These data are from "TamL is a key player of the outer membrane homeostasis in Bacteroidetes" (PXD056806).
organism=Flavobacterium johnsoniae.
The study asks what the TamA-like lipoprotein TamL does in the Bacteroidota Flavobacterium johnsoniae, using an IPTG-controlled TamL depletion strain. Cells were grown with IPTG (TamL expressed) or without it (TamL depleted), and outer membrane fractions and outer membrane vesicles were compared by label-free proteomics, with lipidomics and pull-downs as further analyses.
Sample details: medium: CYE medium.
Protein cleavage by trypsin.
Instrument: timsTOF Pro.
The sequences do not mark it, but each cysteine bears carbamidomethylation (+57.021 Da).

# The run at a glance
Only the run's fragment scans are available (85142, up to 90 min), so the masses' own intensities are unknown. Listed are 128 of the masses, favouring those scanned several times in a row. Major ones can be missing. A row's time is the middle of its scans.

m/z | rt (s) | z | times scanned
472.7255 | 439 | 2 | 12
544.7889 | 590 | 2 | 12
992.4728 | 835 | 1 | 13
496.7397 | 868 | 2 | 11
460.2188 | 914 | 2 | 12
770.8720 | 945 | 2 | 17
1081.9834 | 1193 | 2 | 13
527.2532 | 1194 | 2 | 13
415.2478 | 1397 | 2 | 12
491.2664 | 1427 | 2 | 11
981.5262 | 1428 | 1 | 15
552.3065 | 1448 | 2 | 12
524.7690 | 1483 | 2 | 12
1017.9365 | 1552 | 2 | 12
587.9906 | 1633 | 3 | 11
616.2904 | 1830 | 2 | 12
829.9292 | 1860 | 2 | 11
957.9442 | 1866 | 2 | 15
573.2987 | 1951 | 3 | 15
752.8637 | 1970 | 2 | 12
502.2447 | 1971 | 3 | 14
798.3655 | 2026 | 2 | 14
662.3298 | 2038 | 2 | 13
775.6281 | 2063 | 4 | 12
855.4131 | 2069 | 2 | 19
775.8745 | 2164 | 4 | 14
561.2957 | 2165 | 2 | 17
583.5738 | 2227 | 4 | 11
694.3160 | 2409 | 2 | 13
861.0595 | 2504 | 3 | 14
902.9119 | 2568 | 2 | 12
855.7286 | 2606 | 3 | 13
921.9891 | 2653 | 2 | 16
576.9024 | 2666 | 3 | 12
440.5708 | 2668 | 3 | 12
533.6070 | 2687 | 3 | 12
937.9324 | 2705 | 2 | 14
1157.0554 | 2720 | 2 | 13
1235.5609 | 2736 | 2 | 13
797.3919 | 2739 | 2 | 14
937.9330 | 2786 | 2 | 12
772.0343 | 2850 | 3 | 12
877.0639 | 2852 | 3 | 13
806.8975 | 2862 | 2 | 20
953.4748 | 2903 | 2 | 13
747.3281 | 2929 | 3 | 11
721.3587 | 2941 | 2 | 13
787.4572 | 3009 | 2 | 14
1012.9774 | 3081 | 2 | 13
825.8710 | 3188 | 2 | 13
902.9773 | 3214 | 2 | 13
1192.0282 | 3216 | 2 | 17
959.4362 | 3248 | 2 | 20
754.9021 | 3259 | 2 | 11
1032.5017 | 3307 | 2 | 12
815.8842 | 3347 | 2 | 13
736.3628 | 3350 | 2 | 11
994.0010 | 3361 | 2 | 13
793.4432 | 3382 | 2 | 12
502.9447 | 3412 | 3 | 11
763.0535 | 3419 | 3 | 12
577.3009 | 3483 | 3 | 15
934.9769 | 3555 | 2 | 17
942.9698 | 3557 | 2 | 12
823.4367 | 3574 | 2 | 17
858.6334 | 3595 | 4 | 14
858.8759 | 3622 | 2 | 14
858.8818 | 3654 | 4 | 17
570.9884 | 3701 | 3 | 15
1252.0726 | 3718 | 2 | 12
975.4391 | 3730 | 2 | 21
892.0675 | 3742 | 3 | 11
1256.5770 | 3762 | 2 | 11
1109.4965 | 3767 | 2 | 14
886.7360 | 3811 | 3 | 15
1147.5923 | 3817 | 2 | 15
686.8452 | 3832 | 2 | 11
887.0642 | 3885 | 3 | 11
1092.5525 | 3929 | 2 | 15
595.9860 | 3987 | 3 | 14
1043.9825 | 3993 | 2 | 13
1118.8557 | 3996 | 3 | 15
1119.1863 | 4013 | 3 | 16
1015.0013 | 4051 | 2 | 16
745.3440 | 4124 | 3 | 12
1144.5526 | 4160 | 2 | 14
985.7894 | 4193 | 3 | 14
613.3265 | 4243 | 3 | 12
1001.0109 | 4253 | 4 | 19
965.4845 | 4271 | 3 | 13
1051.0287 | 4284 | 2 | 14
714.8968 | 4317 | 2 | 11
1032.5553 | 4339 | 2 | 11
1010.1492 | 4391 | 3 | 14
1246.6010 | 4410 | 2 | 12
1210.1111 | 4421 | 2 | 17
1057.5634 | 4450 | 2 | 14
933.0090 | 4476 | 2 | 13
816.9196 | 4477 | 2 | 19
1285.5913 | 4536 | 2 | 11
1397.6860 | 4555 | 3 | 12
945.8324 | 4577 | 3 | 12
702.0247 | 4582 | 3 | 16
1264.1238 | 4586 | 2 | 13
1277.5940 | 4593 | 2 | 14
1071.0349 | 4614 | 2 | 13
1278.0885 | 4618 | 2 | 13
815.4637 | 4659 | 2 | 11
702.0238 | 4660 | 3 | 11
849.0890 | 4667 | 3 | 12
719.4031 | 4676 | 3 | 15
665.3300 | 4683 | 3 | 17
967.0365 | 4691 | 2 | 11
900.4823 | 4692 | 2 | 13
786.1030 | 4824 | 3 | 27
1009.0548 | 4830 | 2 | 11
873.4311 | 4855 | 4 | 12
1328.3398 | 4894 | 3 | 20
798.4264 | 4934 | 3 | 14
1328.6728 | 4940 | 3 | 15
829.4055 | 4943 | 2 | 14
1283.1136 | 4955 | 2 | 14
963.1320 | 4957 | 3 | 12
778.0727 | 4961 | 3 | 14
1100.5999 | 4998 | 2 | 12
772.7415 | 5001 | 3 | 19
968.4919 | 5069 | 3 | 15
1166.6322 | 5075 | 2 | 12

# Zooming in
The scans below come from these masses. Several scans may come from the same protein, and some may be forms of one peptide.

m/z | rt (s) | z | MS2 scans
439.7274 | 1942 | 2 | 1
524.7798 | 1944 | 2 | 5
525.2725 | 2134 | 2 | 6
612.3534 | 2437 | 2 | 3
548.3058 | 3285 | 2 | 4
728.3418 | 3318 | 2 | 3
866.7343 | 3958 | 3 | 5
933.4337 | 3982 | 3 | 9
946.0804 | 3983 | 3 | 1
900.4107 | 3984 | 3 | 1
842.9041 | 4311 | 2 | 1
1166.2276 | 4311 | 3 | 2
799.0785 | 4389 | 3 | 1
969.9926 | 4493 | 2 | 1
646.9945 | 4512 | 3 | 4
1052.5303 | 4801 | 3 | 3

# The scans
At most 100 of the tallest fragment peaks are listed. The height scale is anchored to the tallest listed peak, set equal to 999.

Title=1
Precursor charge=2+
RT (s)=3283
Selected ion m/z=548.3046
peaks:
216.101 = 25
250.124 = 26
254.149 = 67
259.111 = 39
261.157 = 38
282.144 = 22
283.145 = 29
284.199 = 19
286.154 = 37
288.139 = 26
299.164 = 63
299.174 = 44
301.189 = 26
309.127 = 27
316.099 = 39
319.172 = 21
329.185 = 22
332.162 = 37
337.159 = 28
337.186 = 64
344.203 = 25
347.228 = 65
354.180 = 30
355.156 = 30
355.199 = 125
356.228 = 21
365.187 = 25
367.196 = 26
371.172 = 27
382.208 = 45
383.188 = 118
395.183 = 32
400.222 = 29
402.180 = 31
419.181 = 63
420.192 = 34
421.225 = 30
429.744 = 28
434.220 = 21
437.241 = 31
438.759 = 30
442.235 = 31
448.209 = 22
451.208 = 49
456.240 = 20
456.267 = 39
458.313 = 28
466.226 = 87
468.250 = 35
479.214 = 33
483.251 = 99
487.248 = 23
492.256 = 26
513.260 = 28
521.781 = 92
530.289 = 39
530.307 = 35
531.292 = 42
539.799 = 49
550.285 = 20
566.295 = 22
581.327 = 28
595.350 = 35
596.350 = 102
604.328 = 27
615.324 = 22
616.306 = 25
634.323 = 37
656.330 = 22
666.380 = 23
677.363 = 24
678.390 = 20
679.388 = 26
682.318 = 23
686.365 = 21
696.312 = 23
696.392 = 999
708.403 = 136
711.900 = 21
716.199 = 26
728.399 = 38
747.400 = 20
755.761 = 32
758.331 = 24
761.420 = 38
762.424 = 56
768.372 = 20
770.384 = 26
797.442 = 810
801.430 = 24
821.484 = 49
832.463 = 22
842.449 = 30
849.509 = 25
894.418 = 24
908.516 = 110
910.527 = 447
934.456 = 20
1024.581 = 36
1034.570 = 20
Candidate peptides:
- ANLTTTFSIK | 0.99
From: TonB-dependent receptor, plug (Fjoh_1490, A5FJU2)
Identified fragments:
y3 +SIK: 347.228
y5 +TF: 595.350
y6 +T: 696.392
y7 +T: 797.442
y8 +L: 910.527
y9 +N: 1024.581
b3 +ANL: 299.174
b4 +T: 400.222
y6-H2O: 678.390
b3-NH3: 282.144
b4-H2O: 382.208
b4-NH3: 383.188
b5-H2O: 483.251
precursor-NH3++: 539.799
int(NLT): 329.185

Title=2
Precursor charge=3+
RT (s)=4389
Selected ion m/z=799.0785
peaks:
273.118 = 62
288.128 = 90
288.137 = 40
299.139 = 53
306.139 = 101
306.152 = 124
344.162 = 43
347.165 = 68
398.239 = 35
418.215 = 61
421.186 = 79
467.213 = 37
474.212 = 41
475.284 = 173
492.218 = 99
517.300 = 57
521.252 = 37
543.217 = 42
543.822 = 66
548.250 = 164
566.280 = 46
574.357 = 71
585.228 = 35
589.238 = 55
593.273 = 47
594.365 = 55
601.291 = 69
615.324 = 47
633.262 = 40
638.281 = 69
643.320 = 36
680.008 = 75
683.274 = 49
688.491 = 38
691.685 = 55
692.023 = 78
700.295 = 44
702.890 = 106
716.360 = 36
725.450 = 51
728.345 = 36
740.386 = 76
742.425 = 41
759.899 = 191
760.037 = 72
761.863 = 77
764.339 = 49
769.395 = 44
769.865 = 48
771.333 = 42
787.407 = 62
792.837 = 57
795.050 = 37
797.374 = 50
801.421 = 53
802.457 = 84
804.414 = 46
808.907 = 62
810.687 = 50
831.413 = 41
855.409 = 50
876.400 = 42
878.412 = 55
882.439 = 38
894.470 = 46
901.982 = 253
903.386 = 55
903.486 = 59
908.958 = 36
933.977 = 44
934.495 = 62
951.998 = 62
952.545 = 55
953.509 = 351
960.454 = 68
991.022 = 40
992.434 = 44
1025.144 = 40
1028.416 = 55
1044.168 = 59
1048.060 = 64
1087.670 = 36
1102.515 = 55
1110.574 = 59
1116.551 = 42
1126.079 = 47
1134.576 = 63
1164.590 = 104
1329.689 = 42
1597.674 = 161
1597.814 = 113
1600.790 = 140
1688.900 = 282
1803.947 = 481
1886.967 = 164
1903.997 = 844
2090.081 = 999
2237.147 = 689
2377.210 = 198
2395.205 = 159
Candidate peptides:
- ASFWTNGIDSETKGVDLVISQK | 0.99
From: TonB-dependent receptor, plug (Fjoh_1490, A5FJU2)
Identified fragments:
y4: 475.284
y5 +V: 574.357
y7 +DL: 802.457
y10++ +KGV: 543.822
y11++ +T: 594.365
y14++ +DSE: 759.899
y16 +GI: 1688.900
y17++ +N: 901.982
y18 +T: 1903.997
y19 +W: 2090.081
y20 +F: 2237.147
b3 +ASF: 306.139
b4 +W: 492.218
b5 +T: 593.273
b7 +NG: 764.339
b9 +ID: 992.434
b15++: 797.374
y18-NH3: 1886.967
y20-NH3++: 1110.574
b3-H2O: 288.137
b4-H2O: 474.212
b21-NH3++: 1116.551
precursor: 2395.205
int(TNG): 273.118
int(SFW): 421.186

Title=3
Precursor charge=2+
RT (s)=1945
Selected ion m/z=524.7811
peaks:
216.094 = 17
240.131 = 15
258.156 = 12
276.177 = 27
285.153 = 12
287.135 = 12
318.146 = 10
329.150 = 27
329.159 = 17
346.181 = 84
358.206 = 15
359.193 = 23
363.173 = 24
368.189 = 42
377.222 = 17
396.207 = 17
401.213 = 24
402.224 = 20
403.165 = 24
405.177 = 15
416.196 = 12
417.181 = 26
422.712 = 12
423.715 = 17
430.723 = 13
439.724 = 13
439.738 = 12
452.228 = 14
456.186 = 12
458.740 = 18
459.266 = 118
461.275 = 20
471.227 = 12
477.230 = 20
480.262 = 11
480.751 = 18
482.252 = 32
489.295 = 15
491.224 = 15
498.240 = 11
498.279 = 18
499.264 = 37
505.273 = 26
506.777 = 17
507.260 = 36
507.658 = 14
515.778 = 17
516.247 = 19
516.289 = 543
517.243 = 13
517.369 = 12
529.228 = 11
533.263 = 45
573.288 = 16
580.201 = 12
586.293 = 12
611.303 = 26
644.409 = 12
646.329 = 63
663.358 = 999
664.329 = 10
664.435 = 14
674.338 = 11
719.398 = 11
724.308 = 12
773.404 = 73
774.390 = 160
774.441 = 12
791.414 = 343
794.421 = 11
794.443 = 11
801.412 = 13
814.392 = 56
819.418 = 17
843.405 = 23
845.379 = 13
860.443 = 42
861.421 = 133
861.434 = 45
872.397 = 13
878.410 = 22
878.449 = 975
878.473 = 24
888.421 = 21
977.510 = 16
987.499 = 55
Candidate peptides:
- AVSQFGLNGR | 0.99
From: TonB-dependent receptor, plug (Fjoh_1490, A5FJU2)
Identified fragments:
y3 +NGR: 346.181
y4 +L: 459.266
y5 +G: 516.289
y6 +F: 663.358
y7 +Q: 791.414
y7++: 396.207
y8 +S: 878.449
y8++: 439.724
y9 +V: 977.510
b5: 533.263
y3-NH3: 329.159
y5-NH3: 499.264
y6-NH3: 646.329
y7-NH3: 774.390
y8-H2O: 860.443
y8-NH3: 861.421
y8-H2O++: 430.723
y9-H2O++: 480.262
y9-NH3++: 480.751
b3-H2O: 240.131
b4-H2O: 368.189
b5-NH3: 516.247
a5: 505.273
precursor-H2O++: 515.778
int(GLN): 285.153

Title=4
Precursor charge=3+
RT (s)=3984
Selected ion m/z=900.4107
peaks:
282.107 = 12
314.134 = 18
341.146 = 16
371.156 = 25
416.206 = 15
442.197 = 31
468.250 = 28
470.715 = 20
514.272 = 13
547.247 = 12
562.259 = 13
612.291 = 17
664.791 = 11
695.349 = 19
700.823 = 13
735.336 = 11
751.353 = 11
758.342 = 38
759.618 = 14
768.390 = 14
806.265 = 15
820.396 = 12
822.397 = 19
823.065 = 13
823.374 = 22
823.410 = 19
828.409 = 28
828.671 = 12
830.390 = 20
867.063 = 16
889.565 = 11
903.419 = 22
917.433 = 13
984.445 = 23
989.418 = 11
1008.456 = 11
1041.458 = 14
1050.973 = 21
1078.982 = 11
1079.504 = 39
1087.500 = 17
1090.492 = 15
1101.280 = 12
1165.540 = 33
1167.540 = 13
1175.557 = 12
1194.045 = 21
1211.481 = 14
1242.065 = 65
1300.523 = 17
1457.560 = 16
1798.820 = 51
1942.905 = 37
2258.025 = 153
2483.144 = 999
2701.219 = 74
Candidate peptides:
- TDPGATDVNLDGFSSVYEHPEYSAK | 0.90
From: TonB-dependent receptor, plug (Fjoh_1490, A5FJU2)
Identified fragments:
y4: 468.250
y7++ +HPE: 416.206
y9++ +YE: 562.259
y17: 1942.905
y19++ +DV: 1078.982
y20 +T: 2258.025
y23 +PGA: 2483.144
y23++: 1242.065
b3 +TDP: 314.134
b4 +G: 371.156
b5 +A: 442.197
b10: 984.445
int(DPGA): 341.146

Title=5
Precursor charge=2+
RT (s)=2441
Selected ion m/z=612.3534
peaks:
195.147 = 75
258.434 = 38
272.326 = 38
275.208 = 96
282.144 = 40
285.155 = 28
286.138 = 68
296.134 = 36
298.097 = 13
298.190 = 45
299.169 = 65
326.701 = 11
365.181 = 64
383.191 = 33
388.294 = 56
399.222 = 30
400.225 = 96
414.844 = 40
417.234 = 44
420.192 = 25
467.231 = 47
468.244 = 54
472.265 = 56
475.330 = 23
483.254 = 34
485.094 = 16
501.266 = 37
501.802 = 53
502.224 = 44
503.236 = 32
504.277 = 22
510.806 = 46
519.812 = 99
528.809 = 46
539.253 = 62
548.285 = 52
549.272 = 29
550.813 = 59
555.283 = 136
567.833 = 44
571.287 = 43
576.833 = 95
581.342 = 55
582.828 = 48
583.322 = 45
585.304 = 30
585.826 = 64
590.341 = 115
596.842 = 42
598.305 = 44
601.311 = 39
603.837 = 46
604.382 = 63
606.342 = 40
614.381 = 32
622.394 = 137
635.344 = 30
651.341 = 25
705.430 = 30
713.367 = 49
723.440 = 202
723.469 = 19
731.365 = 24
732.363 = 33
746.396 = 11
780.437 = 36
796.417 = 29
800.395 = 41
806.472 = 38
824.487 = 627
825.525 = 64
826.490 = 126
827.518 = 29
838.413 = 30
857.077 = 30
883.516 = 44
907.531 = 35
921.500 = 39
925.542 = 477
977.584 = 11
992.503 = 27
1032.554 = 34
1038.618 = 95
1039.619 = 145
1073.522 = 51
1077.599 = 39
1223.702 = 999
Against scan 1, the neutral mass is about 128.10 Da heavier. Recurring here: that scan's b3 and b4. Moved by the same mass: scan 1's y3 to 475.330 (y4 here), y5 to 723.440 (y6 here), y6 to 824.487 (y7 here), y7 to 925.542 (y8 here), y8 to 1038.618 (y9 here).
Candidate peptides:
- ANLTTTFSIKK | 0.99
From: TonB-dependent receptor, plug (Fjoh_1490, A5FJU2)
Identified fragments:
y2 +KK: 275.208
y3 +I: 388.294
y4 +S: 475.330
y5 +F: 622.394
y6 +T: 723.440
y7 +T: 824.487
y8 +T: 925.542
y9 +L: 1038.618
y9++: 519.812
y10++ +N: 576.833
b3 +ANL: 299.169
b4 +T: 400.225
b5 +T: 501.266
b10: 1077.599
y5-H2O: 604.382
y6-H2O: 705.430
y7-H2O: 806.472
y8-H2O: 907.531
y9-H2O++: 510.806
y10-H2O++: 567.833
b3-NH3: 282.144
b4-NH3: 383.191
b5-H2O: 483.254
b7-H2O: 731.365
b7-NH3: 732.363
precursor-NH3++: 603.837
precursor: 1223.702
int(LTTT): 417.234

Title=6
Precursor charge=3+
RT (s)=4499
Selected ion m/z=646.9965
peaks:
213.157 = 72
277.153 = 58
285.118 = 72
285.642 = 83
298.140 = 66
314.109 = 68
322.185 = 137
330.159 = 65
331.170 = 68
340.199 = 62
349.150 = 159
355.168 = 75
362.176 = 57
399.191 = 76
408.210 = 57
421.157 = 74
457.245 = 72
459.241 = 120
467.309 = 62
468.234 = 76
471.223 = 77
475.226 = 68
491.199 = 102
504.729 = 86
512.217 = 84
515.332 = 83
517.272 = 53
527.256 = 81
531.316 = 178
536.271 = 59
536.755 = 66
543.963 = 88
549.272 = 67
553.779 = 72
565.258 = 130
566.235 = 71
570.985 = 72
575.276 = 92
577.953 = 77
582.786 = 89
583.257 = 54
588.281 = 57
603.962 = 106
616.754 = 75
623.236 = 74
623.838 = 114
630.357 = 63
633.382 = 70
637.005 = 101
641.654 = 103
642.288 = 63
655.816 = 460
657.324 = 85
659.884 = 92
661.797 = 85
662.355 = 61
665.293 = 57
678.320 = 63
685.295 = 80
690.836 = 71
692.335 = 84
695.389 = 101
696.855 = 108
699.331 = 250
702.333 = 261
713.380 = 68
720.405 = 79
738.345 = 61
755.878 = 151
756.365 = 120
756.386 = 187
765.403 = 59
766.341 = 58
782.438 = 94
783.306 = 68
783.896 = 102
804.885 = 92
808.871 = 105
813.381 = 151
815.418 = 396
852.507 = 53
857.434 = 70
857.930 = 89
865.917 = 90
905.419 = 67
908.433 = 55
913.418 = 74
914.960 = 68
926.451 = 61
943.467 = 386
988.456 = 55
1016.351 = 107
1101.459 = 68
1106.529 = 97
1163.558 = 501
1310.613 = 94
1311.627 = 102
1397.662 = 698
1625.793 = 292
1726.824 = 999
Candidate peptides:
- LVTDLSFGYQINEHFR | 0.99
From: TonB-dependent receptor, plug (Fjoh_1490, A5FJU2)
Identified fragments:
y2 +FR: 322.185
y3 +H: 459.241
y4 +E: 588.281
y5 +N: 702.333
y6 +I: 815.418
y6++: 408.210
y7 +Q: 943.467
y8 +Y: 1106.529
y8++: 553.779
y9 +G: 1163.558
y10 +F: 1310.613
y10++: 655.816
y11 +S: 1397.662
y11++: 699.331
y12++ +L: 755.878
y13 +D: 1625.793
y13++: 813.381
y14 +T: 1726.824
b2 +LV: 213.157
y4-H2O++: 285.642
y5-NH3: 685.295
y7-NH3: 926.451
y13-NH3++: 804.885
int(GYQ): 349.150
y12++ iso1: 756.386
y10 iso1: 1311.627

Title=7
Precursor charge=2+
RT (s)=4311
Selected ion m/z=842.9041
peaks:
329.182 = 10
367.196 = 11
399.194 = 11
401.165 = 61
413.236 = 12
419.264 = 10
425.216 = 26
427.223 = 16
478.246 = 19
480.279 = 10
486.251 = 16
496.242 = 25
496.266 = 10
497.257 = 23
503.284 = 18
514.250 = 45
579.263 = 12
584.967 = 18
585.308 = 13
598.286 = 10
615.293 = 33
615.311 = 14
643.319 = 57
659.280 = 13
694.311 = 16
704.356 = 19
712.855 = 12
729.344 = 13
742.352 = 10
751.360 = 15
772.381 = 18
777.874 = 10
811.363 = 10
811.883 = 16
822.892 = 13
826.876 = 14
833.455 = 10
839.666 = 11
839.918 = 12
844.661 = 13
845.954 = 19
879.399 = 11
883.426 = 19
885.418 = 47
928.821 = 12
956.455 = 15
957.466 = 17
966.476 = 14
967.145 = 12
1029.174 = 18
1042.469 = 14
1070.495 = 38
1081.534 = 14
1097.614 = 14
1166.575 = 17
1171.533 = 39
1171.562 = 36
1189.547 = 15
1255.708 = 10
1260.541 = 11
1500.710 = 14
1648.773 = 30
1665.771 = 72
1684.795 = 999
Candidate peptides:
- PSTDLTNANQFAYSR | 0.99
From: TonB-dependent receptor, plug (Fjoh_1490, A5FJU2)
Identified fragments:
y3 +YSR: 425.216
y4 +A: 496.242
y5 +F: 643.319
y7 +NQ: 885.418
y8 +A: 956.455
y9 +N: 1070.495
y10 +T: 1171.562
y13 +TDL: 1500.710
b4: 401.165
b5 +L: 514.250
b6 +T: 615.293
b7 +N: 729.344
b10 +ANQ: 1042.469
b11 +F: 1189.547
y4-H2O: 478.246
y13-NH3++: 742.352
b11-H2O: 1171.533
a5: 486.251
precursor: 1684.795
int(LTN): 329.182
y8 iso1: 957.466

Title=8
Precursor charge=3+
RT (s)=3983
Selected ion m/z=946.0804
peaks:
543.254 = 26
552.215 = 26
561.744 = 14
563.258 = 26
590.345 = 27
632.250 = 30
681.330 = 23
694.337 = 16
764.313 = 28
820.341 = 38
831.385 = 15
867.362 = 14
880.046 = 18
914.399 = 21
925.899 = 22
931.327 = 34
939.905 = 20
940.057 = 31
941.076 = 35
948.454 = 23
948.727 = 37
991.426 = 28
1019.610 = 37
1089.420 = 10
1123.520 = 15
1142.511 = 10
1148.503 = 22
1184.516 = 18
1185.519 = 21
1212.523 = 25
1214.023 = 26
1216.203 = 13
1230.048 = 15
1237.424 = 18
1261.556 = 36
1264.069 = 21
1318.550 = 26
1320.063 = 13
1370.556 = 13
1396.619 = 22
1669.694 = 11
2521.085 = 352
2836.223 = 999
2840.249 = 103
Candidate peptides:
- VTDPGATDVNLDGFSSVYEHPEYSAK and a calcium ion in place of two protons (+37.947 Da), position not fixed by the fragments | 0.40
- other | 0.60
From: TonB-dependent receptor, plug (Fjoh_1490, A5FJU2), if the peptide is right
Identified fragments:
y6: 694.337
y7 +H: 831.385
y9 +YE: 1123.520
y12 +SSV: 1396.619
y20++: 1148.503
y22++ +GA: 1212.523
y23 +P: 2521.085
y24++ +D: 1318.550
precursor: 2836.223

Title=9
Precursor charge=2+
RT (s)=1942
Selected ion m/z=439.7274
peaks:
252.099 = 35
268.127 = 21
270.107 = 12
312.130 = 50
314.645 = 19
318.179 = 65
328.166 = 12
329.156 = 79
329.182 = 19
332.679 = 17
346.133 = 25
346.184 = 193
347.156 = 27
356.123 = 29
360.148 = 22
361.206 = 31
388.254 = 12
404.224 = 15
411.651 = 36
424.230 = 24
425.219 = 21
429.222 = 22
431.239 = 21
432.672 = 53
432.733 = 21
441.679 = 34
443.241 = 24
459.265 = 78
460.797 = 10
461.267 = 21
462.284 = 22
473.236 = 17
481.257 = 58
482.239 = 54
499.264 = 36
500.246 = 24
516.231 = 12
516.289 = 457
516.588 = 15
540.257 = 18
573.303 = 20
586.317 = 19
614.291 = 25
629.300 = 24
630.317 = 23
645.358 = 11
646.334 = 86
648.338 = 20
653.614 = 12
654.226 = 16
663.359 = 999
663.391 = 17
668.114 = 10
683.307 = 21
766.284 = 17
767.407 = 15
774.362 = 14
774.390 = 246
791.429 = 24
Compared with scan 3, this peptide measures about 170.11 Da lighter. Shared peaks include that scan's y3, y4, y5, y6 and y7.
Candidate peptides:
- SQFGLNGR | 0.99
From: TonB-dependent receptor, plug (Fjoh_1490, A5FJU2)
Identified fragments:
y3 +NGR: 346.184
y4 +L: 459.265
y5 +G: 516.289
y6 +F: 663.359
y7 +Q: 791.429
y3-NH3: 329.156
y5-NH3: 499.264
y6-NH3: 646.334
y7-NH3: 774.390
b6-H2O: 629.300

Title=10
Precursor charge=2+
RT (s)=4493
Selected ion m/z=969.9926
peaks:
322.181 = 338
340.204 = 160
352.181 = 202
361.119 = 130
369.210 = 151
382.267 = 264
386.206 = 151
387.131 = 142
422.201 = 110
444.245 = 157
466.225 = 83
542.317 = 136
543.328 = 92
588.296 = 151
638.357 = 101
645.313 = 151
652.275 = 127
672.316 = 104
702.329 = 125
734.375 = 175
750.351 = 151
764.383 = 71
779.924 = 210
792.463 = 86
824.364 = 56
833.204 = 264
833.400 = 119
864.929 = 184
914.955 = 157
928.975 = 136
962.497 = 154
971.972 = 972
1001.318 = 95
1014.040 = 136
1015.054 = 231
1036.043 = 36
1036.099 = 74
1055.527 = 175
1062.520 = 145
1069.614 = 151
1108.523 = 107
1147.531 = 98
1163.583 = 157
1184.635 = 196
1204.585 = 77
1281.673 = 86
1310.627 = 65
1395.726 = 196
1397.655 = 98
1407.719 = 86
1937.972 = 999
The same neutral mass as scan 6, in a different charge state and at about the same time. Shared peaks include scan 6's y5, y10 and y11.
Candidate peptides:
- LVTDLSFGYQINEHFR | 0.90
From: TonB-dependent receptor, plug (Fjoh_1490, A5FJU2)
Identified fragments:
y5: 702.329
y10: 1310.627
y11 +S: 1397.655
b5: 542.317

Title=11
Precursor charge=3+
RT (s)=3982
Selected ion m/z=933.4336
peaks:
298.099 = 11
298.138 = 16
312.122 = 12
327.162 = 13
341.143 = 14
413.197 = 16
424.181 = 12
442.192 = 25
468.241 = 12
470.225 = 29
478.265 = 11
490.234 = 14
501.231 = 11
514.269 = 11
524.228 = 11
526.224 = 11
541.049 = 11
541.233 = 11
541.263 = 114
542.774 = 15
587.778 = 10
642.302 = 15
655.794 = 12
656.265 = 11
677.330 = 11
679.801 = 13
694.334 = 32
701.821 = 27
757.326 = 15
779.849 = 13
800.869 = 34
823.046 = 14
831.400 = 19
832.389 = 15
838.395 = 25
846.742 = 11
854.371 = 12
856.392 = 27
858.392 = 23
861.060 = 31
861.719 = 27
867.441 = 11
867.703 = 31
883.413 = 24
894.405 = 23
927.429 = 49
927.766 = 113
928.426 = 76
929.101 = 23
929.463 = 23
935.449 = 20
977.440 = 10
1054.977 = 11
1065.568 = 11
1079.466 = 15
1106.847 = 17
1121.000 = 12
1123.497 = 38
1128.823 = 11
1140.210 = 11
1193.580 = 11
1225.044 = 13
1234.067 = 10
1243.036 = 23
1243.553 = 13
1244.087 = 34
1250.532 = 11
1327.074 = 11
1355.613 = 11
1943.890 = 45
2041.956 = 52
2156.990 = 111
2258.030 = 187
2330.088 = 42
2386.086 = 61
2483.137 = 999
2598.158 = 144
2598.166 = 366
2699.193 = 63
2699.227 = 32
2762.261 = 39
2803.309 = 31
Relative to scan 4, this peptide measures about 99.07 Da heavier. The peaks in common include scan 4's y4, y20 and y23. Shifted by that mass: that scan's b3 to 413.197 (b4 here), b4 to 470.225 (b5 here), b5 to 541.263 (b6 here), y17 to 2041.956 (y18 here).
Candidate peptides:
- VTDPGATDVNLDGFSSVYEHPEYSAK | 0.99
From: TonB-dependent receptor, plug (Fjoh_1490, A5FJU2)
Identified fragments:
y4: 468.241
y6 +PE: 694.334
y7 +H: 831.400
y9 +YE: 1123.497
y14++: 800.869
y15++ +D: 858.392
y18 +VNL: 2041.956
y19 +D: 2156.990
y20 +T: 2258.030
y22 +GA: 2386.086
y23 +P: 2483.137
y24 +D: 2598.166
y25 +T: 2699.227
b4: 413.197
b5 +G: 470.225
b6 +A: 541.263
b7 +T: 642.302
b8 +D: 757.326
b9 +V: 856.392
y20-NH3++: 1121.000
b3-H2O: 298.138
b9-H2O: 838.395
precursor-H2O+++: 927.429
precursor-NH3+++: 927.766
int(PGATD): 442.192

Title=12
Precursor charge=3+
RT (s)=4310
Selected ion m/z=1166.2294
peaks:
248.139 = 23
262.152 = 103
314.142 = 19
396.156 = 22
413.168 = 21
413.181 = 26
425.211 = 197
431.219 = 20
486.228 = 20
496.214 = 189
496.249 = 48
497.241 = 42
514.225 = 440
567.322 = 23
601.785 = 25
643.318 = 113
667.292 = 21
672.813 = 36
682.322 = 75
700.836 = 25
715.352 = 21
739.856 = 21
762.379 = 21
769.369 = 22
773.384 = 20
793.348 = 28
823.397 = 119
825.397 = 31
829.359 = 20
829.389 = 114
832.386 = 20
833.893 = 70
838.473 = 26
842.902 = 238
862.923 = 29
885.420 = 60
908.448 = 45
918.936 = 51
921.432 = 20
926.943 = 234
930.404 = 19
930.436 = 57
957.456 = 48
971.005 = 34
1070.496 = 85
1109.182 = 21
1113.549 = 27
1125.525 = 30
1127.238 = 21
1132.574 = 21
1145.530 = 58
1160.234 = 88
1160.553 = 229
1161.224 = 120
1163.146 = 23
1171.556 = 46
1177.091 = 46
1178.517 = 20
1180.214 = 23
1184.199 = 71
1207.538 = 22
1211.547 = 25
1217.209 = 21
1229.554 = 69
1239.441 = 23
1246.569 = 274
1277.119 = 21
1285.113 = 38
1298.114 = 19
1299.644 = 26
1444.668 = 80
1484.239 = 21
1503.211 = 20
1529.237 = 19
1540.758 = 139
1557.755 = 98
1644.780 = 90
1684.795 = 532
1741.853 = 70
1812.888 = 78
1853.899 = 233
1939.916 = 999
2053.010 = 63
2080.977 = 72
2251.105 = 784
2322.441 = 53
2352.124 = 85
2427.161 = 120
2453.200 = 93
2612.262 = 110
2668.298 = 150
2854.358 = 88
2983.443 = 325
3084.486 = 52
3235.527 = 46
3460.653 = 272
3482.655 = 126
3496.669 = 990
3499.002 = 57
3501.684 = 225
Compared with scan 7, this peptide measures about 1811.87 Da heavier. Recurring here: scan 7's y3, y4, y5, y7, y9 and y10. Moved by the same mass: that scan's b6 to 2427.161 (b24 here), b10 to 2854.358 (b28 here).
Candidate peptides:
- NNPSTPAFTNTTPTLSPAPSTDLTNANQFAYSR | 0.99
From: TonB-dependent receptor, plug (Fjoh_1490, A5FJU2)
Identified fragments:
y2 +SR: 262.152
y3 +Y: 425.211
y4 +A: 496.249
y5 +F: 643.318
y7 +NQ: 885.420
y9 +NA: 1070.496
y10 +T: 1171.556
y15: 1684.795
y15++: 842.902
y17++ +PA: 926.943
y18 +S: 1939.916
y19 +L: 2053.010
y21 +PT: 2251.105
y22 +T: 2352.124
y23 +T: 2453.200
y25 +TN: 2668.298
y28 +PAF: 2983.443
y29 +T: 3084.486
b4: 413.181
b5 +T: 514.225
b7 +PA: 682.322
b8 +F: 829.389
b9 +T: 930.436
b11 +NT: 1145.530
b12 +T: 1246.569
b14 +PT: 1444.668
b15 +L: 1557.755
b16 +S: 1644.780
b17 +P: 1741.853
b18 +A: 1812.888
b24: 2427.161
b26 +NA: 2612.262
b28 +NQ: 2854.358
b31 +FAY: 3235.527
y15-H2O++: 833.893
b4-NH3: 396.156
b5-H2O: 496.214
b12-NH3: 1229.554
b15-NH3: 1540.758
b21-NH3: 2080.977
a5: 486.228
precursor-H2O+++: 1160.234
precursor-NH3+++: 1160.553
precursor: 3496.669

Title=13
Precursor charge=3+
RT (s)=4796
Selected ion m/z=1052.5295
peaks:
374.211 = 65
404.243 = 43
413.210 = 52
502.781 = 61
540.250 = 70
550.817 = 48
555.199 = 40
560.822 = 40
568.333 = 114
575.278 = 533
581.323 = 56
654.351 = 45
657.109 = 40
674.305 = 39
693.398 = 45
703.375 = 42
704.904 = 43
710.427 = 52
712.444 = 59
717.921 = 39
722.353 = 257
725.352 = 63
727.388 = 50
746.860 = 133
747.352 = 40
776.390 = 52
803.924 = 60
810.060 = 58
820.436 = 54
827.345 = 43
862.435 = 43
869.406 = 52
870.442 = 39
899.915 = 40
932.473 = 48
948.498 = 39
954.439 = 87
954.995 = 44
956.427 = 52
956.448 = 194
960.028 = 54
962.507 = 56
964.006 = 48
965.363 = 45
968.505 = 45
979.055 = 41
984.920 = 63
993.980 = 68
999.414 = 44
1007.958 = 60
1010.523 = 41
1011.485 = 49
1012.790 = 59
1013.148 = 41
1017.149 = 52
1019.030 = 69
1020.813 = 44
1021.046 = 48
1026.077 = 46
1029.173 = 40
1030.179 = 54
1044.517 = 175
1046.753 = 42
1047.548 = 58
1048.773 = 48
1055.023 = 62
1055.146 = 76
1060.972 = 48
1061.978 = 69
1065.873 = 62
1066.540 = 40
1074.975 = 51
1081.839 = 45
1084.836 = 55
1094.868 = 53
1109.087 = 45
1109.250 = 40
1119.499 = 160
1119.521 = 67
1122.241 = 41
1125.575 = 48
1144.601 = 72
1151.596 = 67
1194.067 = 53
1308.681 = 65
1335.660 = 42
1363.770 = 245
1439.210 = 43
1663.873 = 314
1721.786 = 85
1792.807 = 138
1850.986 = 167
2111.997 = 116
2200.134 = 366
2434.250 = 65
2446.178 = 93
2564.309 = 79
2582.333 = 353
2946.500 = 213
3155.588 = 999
Candidate peptides:
- RVGALNVPQSIIDAGGDPYIYSFFPESSR | 0.90
From: TonB-dependent receptor, plug (Fjoh_1490, A5FJU2)
Identified fragments:
y5: 575.278
y6 +F: 722.353
y7 +F: 869.406
y8 +S: 956.448
y9 +Y: 1119.521
y12++ +PYI: 746.860
y15 +GGD: 1721.786
y16 +A: 1792.807
y17++ +D: 954.439
y22: 2446.178
b7: 710.427
b8++ +P: 404.243
b11++ +QSI: 568.333
b13 +ID: 1363.770
b14++ +A: 717.921
b17 +GGD: 1663.873
b19++ +PY: 962.507
b20++ +I: 1019.030
b21 +Y: 2200.134
b23 +SF: 2434.250
b7-NH3: 693.398
b10-H2O++: 502.781
b20-NH3++: 1010.523
b24-NH3: 2564.309
b27-NH3++: 1439.210
precursor: 3155.588
int(PYI): 374.211
int(PQSIID): 654.351

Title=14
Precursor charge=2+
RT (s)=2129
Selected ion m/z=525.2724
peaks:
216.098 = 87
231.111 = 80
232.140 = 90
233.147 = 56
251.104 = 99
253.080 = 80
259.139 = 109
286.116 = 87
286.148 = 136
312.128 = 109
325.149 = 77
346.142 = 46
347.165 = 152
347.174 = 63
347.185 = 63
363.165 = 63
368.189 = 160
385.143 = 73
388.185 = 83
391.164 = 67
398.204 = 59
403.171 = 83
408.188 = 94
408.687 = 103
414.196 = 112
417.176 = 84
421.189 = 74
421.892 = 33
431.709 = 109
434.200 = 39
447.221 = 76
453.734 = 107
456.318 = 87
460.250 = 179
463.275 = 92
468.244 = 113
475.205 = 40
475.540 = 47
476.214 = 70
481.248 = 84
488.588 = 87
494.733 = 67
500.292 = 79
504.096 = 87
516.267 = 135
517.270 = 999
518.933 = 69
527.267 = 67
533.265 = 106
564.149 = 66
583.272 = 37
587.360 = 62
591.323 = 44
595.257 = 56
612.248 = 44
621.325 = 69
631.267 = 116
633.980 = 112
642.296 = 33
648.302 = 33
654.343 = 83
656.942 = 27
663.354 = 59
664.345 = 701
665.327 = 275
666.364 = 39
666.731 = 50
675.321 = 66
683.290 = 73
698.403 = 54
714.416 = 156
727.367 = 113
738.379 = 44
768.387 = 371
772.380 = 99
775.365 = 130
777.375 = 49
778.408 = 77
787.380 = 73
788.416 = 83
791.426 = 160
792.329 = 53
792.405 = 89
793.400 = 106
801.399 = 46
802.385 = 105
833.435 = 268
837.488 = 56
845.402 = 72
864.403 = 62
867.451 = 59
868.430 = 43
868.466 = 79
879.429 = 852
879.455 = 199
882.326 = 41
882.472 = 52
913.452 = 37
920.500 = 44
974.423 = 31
Relative to scan 3, this peptide measures about 0.98 Da heavier. Recurring here: scan 3's b5. Shifted by that mass: scan 3's y3 to 347.165, y4 to 460.250, y5 to 517.270, y6 to 664.345, y7 to 792.405.
Candidate peptides:
- AVSQFGLN[+0.9840]GR | 0.98
From: TonB-dependent receptor, plug (Fjoh_1490, A5FJU2)
Identified fragments:
y2 +GR: 232.140
y3 +N[+0.9840]: 347.165
y4 +L: 460.250
y5 +G: 517.270
y5++: 259.139
y6 +F: 664.345
y7 +Q: 792.405
y8 +S: 879.429
b5: 533.265
y7-NH3: 775.365
y7-NH3++: 388.185
y8-NH3++: 431.709
b4-H2O: 368.189
precursor-H2O++: 516.267
int(SQF): 363.165

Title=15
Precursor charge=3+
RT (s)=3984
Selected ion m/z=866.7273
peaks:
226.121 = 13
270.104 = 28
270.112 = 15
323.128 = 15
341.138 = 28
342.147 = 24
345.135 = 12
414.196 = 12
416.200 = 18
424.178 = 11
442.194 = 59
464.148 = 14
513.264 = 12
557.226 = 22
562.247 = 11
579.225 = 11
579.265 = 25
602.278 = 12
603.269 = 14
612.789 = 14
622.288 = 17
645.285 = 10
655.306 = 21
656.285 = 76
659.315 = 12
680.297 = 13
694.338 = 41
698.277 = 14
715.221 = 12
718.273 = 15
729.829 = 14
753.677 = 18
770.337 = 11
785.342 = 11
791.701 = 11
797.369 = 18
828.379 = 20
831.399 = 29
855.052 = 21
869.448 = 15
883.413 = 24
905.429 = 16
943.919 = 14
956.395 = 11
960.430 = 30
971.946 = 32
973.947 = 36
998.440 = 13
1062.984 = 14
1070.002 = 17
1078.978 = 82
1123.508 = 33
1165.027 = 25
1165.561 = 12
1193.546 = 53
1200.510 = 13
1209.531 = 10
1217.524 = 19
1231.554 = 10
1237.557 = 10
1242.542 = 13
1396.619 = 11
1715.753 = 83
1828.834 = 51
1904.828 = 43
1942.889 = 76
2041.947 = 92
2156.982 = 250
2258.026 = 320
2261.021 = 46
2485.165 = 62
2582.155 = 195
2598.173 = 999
Against scan 4, this peptide measures about 101.05 Da lighter. Shared peaks include scan 4's y7++, y9++, y17, y19++ and y20. Shifted by that mass: scan 4's b4 to 270.112 (b3 here), b10 to 883.413 (b9 here).
Candidate peptides:
- DPGATDVNLDGFSSVYEHPEYSAK | 0.99
From: TonB-dependent receptor, plug (Fjoh_1490, A5FJU2)
Identified fragments:
y6: 694.338
y7 +H: 831.399
y7++: 416.200
y8 +E: 960.430
y9 +Y: 1123.508
y9++: 562.247
y11++ +SV: 655.306
y12 +S: 1396.619
y15 +DGF: 1715.753
y16 +L: 1828.834
y17 +N: 1942.889
y17++: 971.946
y18 +V: 2041.947
y19 +D: 2156.982
y19++: 1078.978
y20 +T: 2258.026
y21++ +A: 1165.027
y22++ +G: 1193.546
y23+++ +P: 828.379
b3 +DPG: 270.112
b5 +AT: 442.194
b6 +D: 557.226
b7 +V: 656.285
b8 +N: 770.337
b9 +L: 883.413
b10 +D: 998.440
b18: 1904.828
y10-NH3++: 603.269
y19-H2O++: 1070.002
b5-H2O: 424.178
b18-H2O++: 943.919
b23-H2O++: 1217.524
a5: 414.196
precursor: 2598.173

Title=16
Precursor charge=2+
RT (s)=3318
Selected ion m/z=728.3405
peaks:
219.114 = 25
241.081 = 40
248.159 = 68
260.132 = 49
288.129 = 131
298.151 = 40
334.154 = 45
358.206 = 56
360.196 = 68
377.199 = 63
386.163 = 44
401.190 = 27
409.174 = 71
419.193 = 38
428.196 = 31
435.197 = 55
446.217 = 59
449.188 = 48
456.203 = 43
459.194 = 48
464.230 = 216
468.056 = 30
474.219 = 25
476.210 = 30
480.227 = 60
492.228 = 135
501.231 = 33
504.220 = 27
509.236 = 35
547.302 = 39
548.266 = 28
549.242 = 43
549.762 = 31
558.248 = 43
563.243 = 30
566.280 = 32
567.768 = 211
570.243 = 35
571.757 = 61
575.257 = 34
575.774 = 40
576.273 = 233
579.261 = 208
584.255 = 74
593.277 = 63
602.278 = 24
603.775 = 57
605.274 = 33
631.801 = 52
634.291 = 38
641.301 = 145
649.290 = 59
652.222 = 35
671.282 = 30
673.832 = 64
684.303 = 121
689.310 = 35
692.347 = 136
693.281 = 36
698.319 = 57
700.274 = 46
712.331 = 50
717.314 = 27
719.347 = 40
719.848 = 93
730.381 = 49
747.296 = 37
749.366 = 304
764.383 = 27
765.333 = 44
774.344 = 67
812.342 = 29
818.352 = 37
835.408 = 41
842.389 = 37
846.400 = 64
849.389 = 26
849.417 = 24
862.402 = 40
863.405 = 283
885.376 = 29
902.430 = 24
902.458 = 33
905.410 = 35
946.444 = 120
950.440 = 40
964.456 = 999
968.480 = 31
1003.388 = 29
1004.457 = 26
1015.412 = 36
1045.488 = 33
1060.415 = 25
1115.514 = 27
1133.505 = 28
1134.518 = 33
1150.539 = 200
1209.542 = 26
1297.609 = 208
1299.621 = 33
Against scan 2, the neutral mass is about 939.55 Da lighter. Recurring here: scan 2's b4 and b5. Moved by the same mass: that scan's y16 to 749.366 (y7 here), y18 to 964.456 (y9 here), y19 to 1150.539 (y10 here), y20 to 1297.609 (y11 here).
Candidate peptides:
- ASFWTNGIDSETK | 0.99
From: TonB-dependent receptor, plug (Fjoh_1490, A5FJU2)
Identified fragments:
y2 +TK: 248.159
y3 +E: 377.199
y4 +S: 464.230
y5 +D: 579.261
y6 +I: 692.347
y7 +G: 749.366
y8 +N: 863.405
y9 +T: 964.456
y10 +W: 1150.539
y10++: 575.774
y11 +F: 1297.609
b4: 492.228
b5 +T: 593.277
y4-H2O: 446.217
y8-NH3: 846.400
y9-H2O: 946.444
y10-NH3: 1133.505
y12-NH3++: 684.303
b3-H2O: 288.129
b4-H2O: 474.219
b5-H2O: 575.257
b6-H2O: 689.310
b7-NH3: 747.296
precursor-H2O++: 719.347
int(FW): 334.154
int(WTNG): 459.194
int(FWTN): 549.242
y10-NH3 iso1: 1134.518

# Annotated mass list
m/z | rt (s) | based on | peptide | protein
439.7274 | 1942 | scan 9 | SQFGLNGR | TonB-dependent receptor, plug (A5FJU2)
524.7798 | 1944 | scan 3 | AVSQFGLNGR | TonB-dependent receptor, plug (A5FJU2)
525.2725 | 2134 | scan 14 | AVSQFGLN[+0.9840]GR | TonB-dependent receptor, plug (A5FJU2)
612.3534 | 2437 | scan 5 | ANLTTTFSIKK | TonB-dependent receptor, plug (A5FJU2)
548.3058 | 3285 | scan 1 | ANLTTTFSIK | TonB-dependent receptor, plug (A5FJU2)
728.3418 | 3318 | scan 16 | ASFWTNGIDSETK | TonB-dependent receptor, plug (A5FJU2)
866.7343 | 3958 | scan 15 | DPGATDVNLDGFSSVYEHPEYSAK | TonB-dependent receptor, plug (A5FJU2)
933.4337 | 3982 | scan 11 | VTDPGATDVNLDGFSSVYEHPEYSAK | TonB-dependent receptor, plug (A5FJU2)
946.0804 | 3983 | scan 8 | VTDPGATDVNLDGFSSVYEHPEYSAK and a calcium ion in place of two protons (+37.947 Da), position not fixed by the fragments (only a guess) | TonB-dependent receptor, plug (A5FJU2), if the peptide is right
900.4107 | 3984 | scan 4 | TDPGATDVNLDGFSSVYEHPEYSAK | TonB-dependent receptor, plug (A5FJU2)
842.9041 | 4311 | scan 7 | PSTDLTNANQFAYSR | TonB-dependent receptor, plug (A5FJU2)
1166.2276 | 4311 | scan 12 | NNPSTPAFTNTTPTLSPAPSTDLTNANQFAYSR | TonB-dependent receptor, plug (A5FJU2)
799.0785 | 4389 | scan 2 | ASFWTNGIDSETKGVDLVISQK | TonB-dependent receptor, plug (A5FJU2)
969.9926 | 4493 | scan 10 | LVTDLSFGYQINEHFR | TonB-dependent receptor, plug (A5FJU2)
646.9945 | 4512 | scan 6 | LVTDLSFGYQINEHFR | TonB-dependent receptor, plug (A5FJU2)
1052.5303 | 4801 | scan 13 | RVGALNVPQSIIDAGGDPYIYSFFPESSR | TonB-dependent receptor, plug (A5FJU2)

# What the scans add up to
- Scans 1, 2, 3, 4, 5, 6, 7, 9, 10, 11, 12, 13, 14, 15 and 16: 13 peptides of TonB-dependent receptor, plug (Fjoh_1490, A5FJU2). These scans cover residues 733-754, 776-804, 816-826, 839-880 and 896-938 of its 948 residues. Scan 8 may belong here too.